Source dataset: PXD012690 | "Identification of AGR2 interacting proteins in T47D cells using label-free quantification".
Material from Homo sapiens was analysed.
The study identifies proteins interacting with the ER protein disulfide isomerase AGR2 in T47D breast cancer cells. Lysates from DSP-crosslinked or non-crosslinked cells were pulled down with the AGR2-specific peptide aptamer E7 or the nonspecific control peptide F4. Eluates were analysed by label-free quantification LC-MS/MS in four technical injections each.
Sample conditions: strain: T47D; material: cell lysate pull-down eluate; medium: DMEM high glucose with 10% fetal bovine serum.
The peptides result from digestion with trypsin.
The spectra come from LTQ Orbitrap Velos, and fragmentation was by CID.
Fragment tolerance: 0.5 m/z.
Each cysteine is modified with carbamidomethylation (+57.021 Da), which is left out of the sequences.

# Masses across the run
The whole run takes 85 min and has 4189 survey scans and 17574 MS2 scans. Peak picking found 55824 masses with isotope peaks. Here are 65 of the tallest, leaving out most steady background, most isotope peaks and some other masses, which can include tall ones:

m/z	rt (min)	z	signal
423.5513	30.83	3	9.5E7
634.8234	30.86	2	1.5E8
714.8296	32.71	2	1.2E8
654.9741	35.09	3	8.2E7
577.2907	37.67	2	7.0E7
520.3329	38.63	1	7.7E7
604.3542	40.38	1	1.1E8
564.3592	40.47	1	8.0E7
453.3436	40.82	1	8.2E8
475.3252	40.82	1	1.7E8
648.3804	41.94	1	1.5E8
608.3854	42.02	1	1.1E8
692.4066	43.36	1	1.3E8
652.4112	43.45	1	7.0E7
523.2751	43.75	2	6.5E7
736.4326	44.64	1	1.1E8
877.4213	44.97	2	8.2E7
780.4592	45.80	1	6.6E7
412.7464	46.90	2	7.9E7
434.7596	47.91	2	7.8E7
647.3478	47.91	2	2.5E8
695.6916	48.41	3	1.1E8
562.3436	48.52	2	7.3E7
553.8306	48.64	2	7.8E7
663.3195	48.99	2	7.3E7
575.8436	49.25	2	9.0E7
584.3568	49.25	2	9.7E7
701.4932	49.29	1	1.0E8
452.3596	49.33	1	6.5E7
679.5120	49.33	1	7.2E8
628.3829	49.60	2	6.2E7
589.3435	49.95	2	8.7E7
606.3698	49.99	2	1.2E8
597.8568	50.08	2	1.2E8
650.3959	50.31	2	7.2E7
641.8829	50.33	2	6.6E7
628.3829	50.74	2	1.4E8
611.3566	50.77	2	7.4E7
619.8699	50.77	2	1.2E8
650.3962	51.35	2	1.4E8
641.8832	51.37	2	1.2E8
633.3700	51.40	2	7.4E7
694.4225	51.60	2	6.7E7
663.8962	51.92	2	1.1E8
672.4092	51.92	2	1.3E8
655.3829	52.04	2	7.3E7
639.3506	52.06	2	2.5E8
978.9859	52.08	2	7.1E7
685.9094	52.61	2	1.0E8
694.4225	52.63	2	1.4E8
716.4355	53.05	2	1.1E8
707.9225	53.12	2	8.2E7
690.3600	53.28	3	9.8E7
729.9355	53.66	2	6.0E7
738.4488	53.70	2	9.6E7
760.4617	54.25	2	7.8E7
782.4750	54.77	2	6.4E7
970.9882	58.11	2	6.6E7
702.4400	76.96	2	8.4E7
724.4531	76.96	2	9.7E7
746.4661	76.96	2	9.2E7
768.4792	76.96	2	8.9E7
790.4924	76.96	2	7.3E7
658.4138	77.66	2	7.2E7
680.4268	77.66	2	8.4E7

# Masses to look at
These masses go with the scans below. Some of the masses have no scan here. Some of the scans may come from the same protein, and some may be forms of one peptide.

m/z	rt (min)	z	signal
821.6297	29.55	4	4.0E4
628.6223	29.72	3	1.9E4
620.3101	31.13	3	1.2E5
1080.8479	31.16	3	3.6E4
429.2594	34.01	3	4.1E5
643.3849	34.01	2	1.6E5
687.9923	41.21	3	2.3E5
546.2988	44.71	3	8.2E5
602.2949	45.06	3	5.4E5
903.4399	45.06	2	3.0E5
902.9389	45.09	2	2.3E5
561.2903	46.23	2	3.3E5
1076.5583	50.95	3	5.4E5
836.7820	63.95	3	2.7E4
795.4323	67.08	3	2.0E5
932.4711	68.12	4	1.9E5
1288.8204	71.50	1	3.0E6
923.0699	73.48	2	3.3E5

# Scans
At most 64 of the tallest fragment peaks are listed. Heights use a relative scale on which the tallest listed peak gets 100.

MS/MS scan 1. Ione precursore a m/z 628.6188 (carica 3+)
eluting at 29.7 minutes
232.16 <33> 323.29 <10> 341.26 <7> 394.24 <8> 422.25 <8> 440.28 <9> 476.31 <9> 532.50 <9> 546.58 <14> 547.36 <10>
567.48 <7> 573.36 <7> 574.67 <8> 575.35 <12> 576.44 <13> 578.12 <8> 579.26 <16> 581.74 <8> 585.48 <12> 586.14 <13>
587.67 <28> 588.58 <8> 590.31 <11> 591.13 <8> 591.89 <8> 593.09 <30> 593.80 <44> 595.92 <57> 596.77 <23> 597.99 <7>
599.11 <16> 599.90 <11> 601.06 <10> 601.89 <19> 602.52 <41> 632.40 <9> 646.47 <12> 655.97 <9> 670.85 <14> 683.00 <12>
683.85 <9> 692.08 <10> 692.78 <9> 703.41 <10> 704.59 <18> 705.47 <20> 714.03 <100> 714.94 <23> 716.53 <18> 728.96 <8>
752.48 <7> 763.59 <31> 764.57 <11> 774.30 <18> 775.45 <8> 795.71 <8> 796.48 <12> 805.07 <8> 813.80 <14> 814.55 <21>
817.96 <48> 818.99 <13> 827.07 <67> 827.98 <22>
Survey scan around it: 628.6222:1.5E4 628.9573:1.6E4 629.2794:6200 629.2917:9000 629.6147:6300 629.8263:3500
Peptide: unidentified

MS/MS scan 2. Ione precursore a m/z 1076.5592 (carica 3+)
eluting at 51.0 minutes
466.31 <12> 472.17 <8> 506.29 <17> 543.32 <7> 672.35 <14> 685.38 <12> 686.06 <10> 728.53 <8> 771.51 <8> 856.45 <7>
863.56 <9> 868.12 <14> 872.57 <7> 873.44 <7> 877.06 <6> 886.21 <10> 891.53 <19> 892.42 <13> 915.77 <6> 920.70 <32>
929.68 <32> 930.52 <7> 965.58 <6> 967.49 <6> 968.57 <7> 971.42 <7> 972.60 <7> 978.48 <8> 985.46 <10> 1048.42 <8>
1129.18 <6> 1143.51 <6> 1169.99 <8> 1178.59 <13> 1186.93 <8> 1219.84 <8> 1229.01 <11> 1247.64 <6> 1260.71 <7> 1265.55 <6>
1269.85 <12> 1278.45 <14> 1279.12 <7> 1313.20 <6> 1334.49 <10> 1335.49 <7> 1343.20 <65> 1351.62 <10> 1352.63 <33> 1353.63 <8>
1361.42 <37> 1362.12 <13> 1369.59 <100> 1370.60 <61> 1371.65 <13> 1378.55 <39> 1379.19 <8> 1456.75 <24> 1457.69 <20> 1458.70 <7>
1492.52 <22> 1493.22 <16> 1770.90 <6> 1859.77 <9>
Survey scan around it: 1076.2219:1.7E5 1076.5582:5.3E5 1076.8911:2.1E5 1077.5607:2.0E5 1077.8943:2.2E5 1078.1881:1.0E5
Peptide: KYTLPPGVDPTQ(+0.98)VSSSLSPEGTLTVEAPMPK
Confidence: 90%
From: Heat shock protein beta-1 (HSPB1, P04792)
Peak annotations: 1369.59: y(13)+, 1343.20: b(26)++, 1370.60: y(13)+ 13C, 1378.55: b(27)++, 1361.42: y(27)++, 1352.63: y(13)-NH3+ or y(27)-H2O++, 929.68: b(18)++, 1456.75: y(14)+, 1492.52: b(29)++, 1457.69: y(14)+ 13C, 506.29: b(4)+, 672.35: y(6)+, 1278.45: b(25)++, 1178.59: b(23)++, 685.38: y(13)++, 1269.85: b(25)-H2O++, 1229.01: b(24)++, 886.21: b(17)++, 1351.62: y(13)-H2O+, 985.46: y(9)+, 863.56: y(17)-H2O++, 978.48: b(19)++, 771.51: y(7)+, 1186.93: y(23)++, 472.17: y(4)+, 971.42: b(9)+, 543.32: y(5)+, 968.57: y(9)-NH3+, 856.45: b(8)+, 915.77: y(18)++, 967.49: y(9)-H2O+, 1143.51: y(11)+, 965.58: y(19)++, 1129.18: y(22)++, 1313.20: y(26)++

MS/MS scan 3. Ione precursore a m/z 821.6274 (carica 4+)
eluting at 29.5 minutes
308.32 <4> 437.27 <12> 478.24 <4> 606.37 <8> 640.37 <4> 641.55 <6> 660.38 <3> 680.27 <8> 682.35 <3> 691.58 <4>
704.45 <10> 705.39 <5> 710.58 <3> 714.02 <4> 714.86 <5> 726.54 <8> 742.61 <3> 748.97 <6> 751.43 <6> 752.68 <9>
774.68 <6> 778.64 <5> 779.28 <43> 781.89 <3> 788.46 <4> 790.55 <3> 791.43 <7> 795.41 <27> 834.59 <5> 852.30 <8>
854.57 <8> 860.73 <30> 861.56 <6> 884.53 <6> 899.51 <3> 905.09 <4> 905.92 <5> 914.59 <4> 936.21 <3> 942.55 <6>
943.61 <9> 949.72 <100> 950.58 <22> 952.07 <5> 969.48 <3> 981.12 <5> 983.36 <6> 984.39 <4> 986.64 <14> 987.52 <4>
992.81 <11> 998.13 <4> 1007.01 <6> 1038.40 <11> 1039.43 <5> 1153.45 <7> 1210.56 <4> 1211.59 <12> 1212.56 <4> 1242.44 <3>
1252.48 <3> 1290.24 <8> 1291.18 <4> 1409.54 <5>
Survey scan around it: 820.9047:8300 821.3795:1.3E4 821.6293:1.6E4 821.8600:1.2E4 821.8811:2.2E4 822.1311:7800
Peptide: VAHEPVAPPEDKESESEAKVDGETASDSESR isolated at M+1
Confidence: 90%
From: Phosphatidate cytidylyltransferase 2 (CDS2, O95674)
Peak annotations: 949.72: y(27)+++, 860.73: y(24)+++, 986.64: y(28)-H2O+++, 437.27: b(4)+, 1038.40: y(10)+, 992.81: y(28)+++, 704.45: b(7)+, 752.68: y(21)+++, 852.30: y(8)+, 680.27: y(6)+, 1290.24: y(24)++, 1153.45: y(11)+, 942.55: y(18)++, 751.43: y(7)+, 952.07: b(18)++, 705.39: b(7)+ 13C, 1039.43: y(10)+ 13C, 834.59: y(16)++, 478.24: y(4)+, 1252.48: y(12)+

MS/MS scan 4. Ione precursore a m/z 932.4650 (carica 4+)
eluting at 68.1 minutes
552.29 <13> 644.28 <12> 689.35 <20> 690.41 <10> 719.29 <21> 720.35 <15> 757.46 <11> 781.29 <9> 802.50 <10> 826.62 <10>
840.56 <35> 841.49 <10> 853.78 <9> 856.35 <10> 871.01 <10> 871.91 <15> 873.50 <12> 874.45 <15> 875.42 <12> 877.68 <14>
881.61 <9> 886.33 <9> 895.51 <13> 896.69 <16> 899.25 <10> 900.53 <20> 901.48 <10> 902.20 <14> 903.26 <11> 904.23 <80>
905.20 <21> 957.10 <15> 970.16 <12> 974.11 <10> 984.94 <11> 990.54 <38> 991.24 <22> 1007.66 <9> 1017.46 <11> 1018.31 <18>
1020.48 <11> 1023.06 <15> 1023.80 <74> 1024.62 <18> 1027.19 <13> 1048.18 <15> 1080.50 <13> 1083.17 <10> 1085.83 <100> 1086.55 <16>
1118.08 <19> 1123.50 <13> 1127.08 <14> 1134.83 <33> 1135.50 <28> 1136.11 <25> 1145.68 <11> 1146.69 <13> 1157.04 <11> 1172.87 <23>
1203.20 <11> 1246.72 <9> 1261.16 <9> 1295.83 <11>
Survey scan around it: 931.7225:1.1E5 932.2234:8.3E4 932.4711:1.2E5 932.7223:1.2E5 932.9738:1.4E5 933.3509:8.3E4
Peptide: IPNFWVTTFVNHPQVSALLGEEDEEALHYLTR isolated at M+1
Confidence: 40%
Not ruled out: IPNFWVTTFVNHPQ(+0.98)VSALLGEEDEEALHYLTR, probability 15%; IPNFWVTTFVN(+0.98)HPQVSALLGEEDEEALHYLTR, probability 15%; IPN(+0.98)FWVTTFVNHPQVSALLGEEDEEALHYLTR, probability 5%
From: Protein SET (SET, Q01105), if the peptide is right
Peak annotations under the best match: 1085.83: y(28)+++, 990.54: y(26)+++, 840.56: b(7)-H2O+, 1134.83: y(29)+++, 1135.50: y(20)++, 689.35: y(5)+, 1023.06: y(18)++, 552.29: y(4)+, 970.16: b(17)++, 873.50: y(7)+, 757.46: b(6)+, 690.41: y(5)+ 13C, 841.49: b(7)-H2O+ 13C, 802.50: y(6)+, 1083.17: b(19)++, 1261.16: y(22)++, 1246.72: y(10)+

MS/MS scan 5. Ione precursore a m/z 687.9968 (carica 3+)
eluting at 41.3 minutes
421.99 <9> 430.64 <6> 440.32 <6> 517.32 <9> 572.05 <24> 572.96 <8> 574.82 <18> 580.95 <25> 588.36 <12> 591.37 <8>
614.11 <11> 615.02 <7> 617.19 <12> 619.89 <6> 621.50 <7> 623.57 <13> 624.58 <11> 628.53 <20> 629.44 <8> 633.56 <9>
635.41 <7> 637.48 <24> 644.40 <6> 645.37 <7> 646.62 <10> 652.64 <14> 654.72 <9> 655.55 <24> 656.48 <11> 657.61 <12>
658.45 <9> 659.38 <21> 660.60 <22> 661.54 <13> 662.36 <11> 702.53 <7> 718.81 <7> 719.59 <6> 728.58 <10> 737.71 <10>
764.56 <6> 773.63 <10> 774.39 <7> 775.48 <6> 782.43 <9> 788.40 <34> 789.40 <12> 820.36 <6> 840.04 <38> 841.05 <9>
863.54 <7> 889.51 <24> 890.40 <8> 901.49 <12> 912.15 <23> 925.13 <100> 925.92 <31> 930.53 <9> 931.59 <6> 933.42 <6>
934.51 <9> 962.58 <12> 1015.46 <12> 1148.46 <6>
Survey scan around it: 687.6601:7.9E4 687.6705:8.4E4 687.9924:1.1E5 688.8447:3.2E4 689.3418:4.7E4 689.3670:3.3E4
Peptide: HTLEQHNWN(+0.98)IEAAVQDR
Confidence: 30%
Not ruled out: HTLEQHN(+0.98)WNIEAAVQDR, probability 30%; HTLEQ(+0.98)HNWNIEAAVQDR, probability 15%; HTLEQHNWNIEAAVQDR isolated at M+1, probability 10%
From: FAS-associated factor 2 (FAF2, Q96CS3)
Peak annotations under the best match: 788.40: y(7)+, 659.38: y(6)+, 789.40: y(7)+ 13C, 901.49: y(8)+, 588.36: y(5)+, 773.63: b(13)++, 517.32: y(4)+, 591.37: b(5)-H2O+, 702.53: b(11)++, 764.56: b(13)-H2O++, 430.64: b(7)++

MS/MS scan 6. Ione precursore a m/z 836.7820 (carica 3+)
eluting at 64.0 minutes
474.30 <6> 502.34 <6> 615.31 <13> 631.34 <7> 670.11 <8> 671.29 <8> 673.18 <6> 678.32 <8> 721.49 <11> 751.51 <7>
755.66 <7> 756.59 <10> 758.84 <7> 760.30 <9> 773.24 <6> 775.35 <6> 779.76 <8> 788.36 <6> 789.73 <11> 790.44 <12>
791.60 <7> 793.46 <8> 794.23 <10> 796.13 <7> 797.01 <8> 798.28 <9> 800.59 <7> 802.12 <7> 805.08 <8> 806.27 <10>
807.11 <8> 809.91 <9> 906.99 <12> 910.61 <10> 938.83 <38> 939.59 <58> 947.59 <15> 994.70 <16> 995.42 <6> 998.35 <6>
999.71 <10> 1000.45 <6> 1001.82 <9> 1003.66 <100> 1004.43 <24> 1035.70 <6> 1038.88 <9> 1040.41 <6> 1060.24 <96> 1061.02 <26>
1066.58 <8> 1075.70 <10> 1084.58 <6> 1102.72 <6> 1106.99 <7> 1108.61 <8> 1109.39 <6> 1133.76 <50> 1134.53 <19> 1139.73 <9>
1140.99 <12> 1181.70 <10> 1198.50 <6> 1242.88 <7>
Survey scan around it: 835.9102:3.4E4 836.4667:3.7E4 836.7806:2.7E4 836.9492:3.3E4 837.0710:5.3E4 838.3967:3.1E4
Peptide: AGLFLEGQIHPELEGVEIVISEK isolated at M+1
Confidence: 85%
From: BOS complex subunit NOMO1 (NOMO1, Q15155) (or a close relative)
Peak annotations: 1003.66: y(18)++, 1060.24: y(19)++, 1133.76: y(20)++, 938.83: y(17)++, 994.70: y(18)-H2O++, 721.49: y(13)++, 910.61: y(16)++ or b(17)++, 1066.58: b(10)+, 631.34: b(6)+, 1084.58: y(10)-H2O+, 673.18: y(12)++, 502.34: b(5)+, 1102.72: y(10)+

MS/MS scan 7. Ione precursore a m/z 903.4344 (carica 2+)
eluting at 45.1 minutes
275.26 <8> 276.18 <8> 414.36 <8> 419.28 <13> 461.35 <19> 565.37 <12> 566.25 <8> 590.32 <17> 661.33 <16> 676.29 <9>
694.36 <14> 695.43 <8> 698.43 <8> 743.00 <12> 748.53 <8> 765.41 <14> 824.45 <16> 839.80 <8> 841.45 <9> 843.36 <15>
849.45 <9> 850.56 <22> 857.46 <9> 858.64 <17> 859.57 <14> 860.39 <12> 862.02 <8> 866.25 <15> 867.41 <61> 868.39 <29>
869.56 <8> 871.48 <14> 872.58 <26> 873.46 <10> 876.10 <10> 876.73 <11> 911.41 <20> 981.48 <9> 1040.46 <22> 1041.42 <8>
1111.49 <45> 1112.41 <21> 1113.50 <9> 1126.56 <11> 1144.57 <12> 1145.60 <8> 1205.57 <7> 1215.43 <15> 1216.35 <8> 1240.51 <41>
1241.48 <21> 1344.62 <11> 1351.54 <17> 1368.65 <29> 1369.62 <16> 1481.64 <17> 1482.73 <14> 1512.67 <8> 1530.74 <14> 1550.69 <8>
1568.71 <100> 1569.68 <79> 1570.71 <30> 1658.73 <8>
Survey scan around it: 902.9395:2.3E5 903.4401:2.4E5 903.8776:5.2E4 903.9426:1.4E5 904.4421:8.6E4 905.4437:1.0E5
Peptide: HVSIQEAESYAESVGAK isolated at M+1
Confidence: 90%
From: Ras-related protein Rab-21 (RAB21, Q9UL25)
Peak annotations: 1568.71: y(15)+, 1569.68: y(15)+ 13C, 1111.49: y(11)+, 1240.51: y(12)+, 1368.65: y(13)+, 1040.46: y(10)+, 1241.48: y(12)+ 13C, 1112.41: y(11)+ 13C, 911.41: y(9)+, 461.35: y(5)+, 1351.54: y(13)-NH3+, 590.32: y(6)+, 1481.64: y(14)+, 661.33: y(7)+, 1369.62: y(13)+ 13C, 824.45: y(8)+, 1215.43: b(11)+, 1530.74: b(14)+, 1482.73: y(14)+ 13C, 765.41: b(7)+, 694.36: b(6)+, 419.28: b(4)-H2O+, 565.37: b(5)+, 1144.57: b(10)+, 1344.62: b(12)+, 1126.56: b(10)-H2O+, 981.48: b(9)+, 676.29: b(6)-H2O+, 1041.42: y(10)+ 13C, 1550.69: y(15)-H2O+, 695.43: b(6)+ 13C, 1216.35: b(11)+ 13C, 275.26: y(3)+, 1145.60: b(10)+ 13C, 1658.73: b(16)+, 1512.67: b(14)-H2O+

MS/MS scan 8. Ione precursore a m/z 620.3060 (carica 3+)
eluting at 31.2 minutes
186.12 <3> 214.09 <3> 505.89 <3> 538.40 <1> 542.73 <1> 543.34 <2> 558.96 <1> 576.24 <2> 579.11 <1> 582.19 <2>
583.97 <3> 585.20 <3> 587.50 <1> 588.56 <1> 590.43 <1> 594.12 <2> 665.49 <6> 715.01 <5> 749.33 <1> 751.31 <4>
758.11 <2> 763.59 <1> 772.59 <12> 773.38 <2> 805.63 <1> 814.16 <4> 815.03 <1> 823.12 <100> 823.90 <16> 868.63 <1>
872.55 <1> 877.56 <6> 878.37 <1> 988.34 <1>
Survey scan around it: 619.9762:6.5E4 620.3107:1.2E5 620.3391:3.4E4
Peptide: N(+0.98)VTDVVNTCHDAGISKK
Confidence: 35%
Not ruled out: NVTDVVNTCHDAGISKK isolated at M+1, probability 25%; NVTDVVN(+0.98)TCHDAGISKK, probability 20%
From: RNA-splicing ligase RtcB homolog (RTCB, Q9Y3I0)
Peak annotations under the best match: 823.12: y(15)++, 772.59: y(14)++, 665.49: y(12)++, 715.01: y(13)++, 582.19: y(16)+++

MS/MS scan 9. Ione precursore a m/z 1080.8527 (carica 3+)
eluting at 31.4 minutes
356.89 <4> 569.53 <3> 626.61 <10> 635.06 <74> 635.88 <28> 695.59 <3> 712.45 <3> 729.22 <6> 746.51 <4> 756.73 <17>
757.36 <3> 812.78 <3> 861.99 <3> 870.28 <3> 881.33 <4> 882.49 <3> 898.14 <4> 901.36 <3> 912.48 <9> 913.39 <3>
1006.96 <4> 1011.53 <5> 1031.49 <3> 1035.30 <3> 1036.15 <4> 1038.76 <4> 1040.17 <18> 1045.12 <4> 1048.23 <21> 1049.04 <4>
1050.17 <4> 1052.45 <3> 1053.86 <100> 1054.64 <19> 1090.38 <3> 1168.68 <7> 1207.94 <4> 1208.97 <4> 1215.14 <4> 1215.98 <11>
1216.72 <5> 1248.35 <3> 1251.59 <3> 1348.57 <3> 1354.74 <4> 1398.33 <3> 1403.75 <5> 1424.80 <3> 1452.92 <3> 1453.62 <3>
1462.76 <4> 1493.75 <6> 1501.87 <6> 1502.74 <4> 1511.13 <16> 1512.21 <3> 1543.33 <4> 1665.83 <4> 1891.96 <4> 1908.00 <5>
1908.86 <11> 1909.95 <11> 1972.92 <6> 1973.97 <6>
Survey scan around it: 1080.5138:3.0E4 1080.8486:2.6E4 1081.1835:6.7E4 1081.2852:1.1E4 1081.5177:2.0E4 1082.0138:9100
Peptide: RPQYSNPPVQ(+0.98)GEVM(+15.99)EGADNQGAGEQGRPVR
Confidence: 45%
Not ruled out: RPQYSNPPVQGEVM(+15.99)EGADNQGAGEQGRPVR isolated at M+1, probability 5%
From: Y-box-binding protein 1 (YBX1, P67809), if the peptide is right
Peak annotations under the best match: 635.06: y(12)++, 756.73: y(15)++, 912.48: a(8)+, 1168.68: b(10)+, 1973.97: b(18)+ 13C, 1972.92: b(18)+, 1493.75: y(15)-H2O+, 1011.53: a(9)+, 356.89: y(6)++, 746.51: b(6)+, 1354.74: b(12)+, 712.45: y(6)+, 1248.35: y(24)++, 1453.62: b(13)+, 1251.59: y(12)-NH3+

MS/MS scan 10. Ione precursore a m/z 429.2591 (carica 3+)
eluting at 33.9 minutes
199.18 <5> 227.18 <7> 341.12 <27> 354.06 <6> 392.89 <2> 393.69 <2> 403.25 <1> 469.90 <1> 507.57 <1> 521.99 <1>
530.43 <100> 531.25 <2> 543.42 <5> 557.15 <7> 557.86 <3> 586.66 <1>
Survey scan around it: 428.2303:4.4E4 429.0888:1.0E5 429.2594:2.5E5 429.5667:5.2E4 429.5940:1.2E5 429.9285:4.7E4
Peptide: LLNFSINLVPR
Confidence: 90%
From: Minichromosome maintenance domain-containing protein 2 (MCMDC2, Q4G0Z9)
Peak annotations: 530.43: y(9)++, 341.12: b(3)+, 227.18: b(2)+, 199.18: a(2)+

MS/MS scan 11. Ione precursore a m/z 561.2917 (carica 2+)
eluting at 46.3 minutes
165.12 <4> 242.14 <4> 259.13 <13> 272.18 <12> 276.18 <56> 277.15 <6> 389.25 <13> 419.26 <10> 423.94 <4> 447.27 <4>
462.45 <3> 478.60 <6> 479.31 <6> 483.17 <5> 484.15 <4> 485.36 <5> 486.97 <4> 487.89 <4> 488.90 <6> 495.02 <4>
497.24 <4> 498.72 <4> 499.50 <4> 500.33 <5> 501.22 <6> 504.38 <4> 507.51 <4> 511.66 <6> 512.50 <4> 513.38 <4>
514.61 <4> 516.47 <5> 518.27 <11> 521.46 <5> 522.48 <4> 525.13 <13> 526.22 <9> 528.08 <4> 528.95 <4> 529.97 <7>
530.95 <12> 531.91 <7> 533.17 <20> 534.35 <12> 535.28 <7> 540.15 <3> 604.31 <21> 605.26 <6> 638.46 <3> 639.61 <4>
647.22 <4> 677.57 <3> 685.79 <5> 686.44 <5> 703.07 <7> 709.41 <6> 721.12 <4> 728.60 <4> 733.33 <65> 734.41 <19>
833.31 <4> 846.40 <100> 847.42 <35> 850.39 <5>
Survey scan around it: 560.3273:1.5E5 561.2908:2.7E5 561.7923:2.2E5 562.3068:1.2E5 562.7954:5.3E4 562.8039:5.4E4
Peptide: FQIEANFPR
Confidence: 99%
From: FAS-associated factor 2 (FAF2, Q96CS3)
Peak annotations: 846.40: y(7)+, 733.33: y(6)+, 276.18: b(2)+, 847.42: y(7)+ 13C, 604.31: y(5)+, 533.17: y(4)+, 734.41: y(6)+ 13C, 389.25: b(3)+, 259.13: b(2)-NH3+, 272.18: y(2)+, 518.27: b(4)+, 419.26: y(3)+, 605.26: y(5)+ 13C, 501.22: b(4)-NH3+, 850.39: b(7)+, 500.33: b(4)-H2O+, 833.31: b(7)-NH3+

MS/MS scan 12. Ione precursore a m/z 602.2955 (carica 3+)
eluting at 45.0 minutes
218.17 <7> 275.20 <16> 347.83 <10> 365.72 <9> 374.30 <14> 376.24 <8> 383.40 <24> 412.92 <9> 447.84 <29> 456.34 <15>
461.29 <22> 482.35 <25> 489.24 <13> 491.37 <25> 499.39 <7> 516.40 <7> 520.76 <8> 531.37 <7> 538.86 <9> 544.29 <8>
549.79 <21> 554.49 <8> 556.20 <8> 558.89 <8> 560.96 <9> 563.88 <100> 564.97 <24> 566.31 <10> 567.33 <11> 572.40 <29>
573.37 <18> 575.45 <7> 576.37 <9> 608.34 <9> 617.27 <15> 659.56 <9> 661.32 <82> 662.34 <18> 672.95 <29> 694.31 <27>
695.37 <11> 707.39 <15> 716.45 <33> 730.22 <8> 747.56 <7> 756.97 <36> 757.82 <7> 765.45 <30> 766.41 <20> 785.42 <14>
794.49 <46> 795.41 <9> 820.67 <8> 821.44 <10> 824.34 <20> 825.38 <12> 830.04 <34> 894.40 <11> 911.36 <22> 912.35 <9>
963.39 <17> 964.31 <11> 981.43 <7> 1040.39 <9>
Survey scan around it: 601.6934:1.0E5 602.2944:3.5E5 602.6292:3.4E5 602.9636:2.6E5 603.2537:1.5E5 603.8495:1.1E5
Peptide: HVSIQEAESYAESVGAK
Confidence: 99%
From: Ras-related protein Rab-21 (RAB21, Q9UL25)
Peak annotations: 563.88: b(10)-H2O++, 661.32: y(7)+, 794.49: b(15)++, 756.97: b(14)-H2O++, 830.04: b(16)++, 716.45: b(13)++, 765.45: b(7)+, 672.95: b(12)++, 694.31: b(6)+, 482.35: b(9)-H2O++, 491.37: b(9)++, 383.40: b(7)++, 461.29: y(5)+, 911.36: y(9)+, 824.34: y(8)+, 662.34: y(7)+ 13C, 275.20: y(3)+, 456.34: y(9)++, 707.39: b(13)-H2O++, 374.30: y(4)+, 825.38: y(8)+ 13C, 894.40: b(8)+, 695.37: b(6)+ 13C, 347.83: b(6)++, 608.34: b(11)++, 412.92: y(8)++, 1040.39: y(10)+, 912.35: y(9)+ 13C, 520.76: y(10)++, 556.20: y(11)++, 981.43: b(9)+, 218.17: y(2)+

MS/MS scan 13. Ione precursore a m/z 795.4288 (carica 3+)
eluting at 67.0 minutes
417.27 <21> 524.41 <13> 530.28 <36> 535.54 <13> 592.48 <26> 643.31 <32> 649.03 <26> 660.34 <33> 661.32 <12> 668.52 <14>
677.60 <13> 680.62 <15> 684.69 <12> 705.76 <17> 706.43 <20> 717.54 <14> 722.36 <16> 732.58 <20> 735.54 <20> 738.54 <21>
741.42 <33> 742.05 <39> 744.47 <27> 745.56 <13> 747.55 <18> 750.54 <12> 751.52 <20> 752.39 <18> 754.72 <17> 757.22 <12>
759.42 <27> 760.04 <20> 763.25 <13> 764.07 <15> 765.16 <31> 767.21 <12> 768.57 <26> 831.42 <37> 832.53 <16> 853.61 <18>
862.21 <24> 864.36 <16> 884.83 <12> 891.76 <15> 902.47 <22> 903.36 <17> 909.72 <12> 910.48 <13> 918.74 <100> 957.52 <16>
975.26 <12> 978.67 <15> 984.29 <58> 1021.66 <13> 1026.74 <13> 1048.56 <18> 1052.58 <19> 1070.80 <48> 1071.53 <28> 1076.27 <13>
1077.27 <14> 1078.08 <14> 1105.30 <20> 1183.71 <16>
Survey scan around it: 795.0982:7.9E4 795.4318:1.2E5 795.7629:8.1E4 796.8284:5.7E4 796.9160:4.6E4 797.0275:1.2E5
Peptide: NAQM(+15.99)AQSPILLLGGAASTLLQNR isolated at M+1
Confidence: 60%
Not ruled out: NAQM(+15.99)AQ(+0.98)SPILLLGGAASTLLQNR, probability 5%; N(+0.98)AQM(+15.99)AQSPILLLGGAASTLLQNR, probability 5%
From: 2-hydroxyacyl-CoA lyase 2 (ILVBL, A1L0T0), if the peptide is right
Peak annotations under the best match: 918.74: b(19)-H2O++, 984.29: b(20)++, 831.42: y(7)+, 530.28: y(4)+, 660.34: b(6)+, 741.42: b(15)++, 643.31: y(5)+, 744.47: y(6)+, 902.47: y(8)+, 417.27: y(3)+, 1105.30: b(22)++, 1052.58: b(10)-H2O+, 1183.71: b(11)+, 957.52: b(9)+, 832.53: y(7)+ 13C, 745.56: y(6)+ 13C, 677.60: b(13)++, 661.32: b(6)+ 13C

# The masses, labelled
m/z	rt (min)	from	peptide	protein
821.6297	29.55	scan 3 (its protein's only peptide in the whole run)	VAHEPVAPPEDKESESEAKVDGETASDSESR isolated at M+1	CDS2 (rests on one peptide)
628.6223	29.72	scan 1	unknown	-
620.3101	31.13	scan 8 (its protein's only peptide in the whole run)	N(+0.98)VTDVVNTCHDAGISKK (modification uncertain)	RTCB (rests on one peptide)
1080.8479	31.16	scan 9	RPQYSNPPVQ(+0.98)GEVM(+15.99)EGADNQGAGEQGRPVR (only a guess)	YBX1, if the peptide is right
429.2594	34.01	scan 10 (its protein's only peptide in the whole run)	LLNFSINLVPR	MCMDC2 (rests on one peptide)
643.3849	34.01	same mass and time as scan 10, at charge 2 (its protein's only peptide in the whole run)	LLNFSINLVPR	MCMDC2 (rests on one peptide)
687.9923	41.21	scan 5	HTLEQHNWN(+0.98)IEAAVQDR (modification uncertain)	FAF2
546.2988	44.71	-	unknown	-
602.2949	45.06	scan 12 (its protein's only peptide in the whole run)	HVSIQEAESYAESVGAK	RAB21 (rests on one peptide)
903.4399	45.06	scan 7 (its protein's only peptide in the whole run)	HVSIQEAESYAESVGAK isolated at M+1	RAB21 (rests on one peptide)
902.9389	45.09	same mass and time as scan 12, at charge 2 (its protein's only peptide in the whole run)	HVSIQEAESYAESVGAK	RAB21 (rests on one peptide)
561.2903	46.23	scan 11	FQIEANFPR	FAF2
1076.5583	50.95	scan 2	KYTLPPGVDPTQ(+0.98)VSSSLSPEGTLTVEAPMPK	HSPB1
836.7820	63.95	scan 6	AGLFLEGQIHPELEGVEIVISEK isolated at M+1	NOMO1 (or a close relative)
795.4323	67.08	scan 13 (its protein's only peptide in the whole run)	NAQM(+15.99)AQSPILLLGGAASTLLQNR isolated at M+1 (uncertain)	ILVBL, if the peptide is right (rests on one peptide)
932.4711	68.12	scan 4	IPNFWVTTFVNHPQVSALLGEEDEEALHYLTR isolated at M+1 (only a guess)	SET, if the peptide is right
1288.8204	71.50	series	probably an ethoxylated polymer, in a series with steps of C2H4O	-
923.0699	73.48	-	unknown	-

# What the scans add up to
- Scans 5 and 11: 2 peptides of FAS-associated factor 2 (FAF2, Q96CS3). These scans cover residues 34-50 and 401-409 of its 445 residues.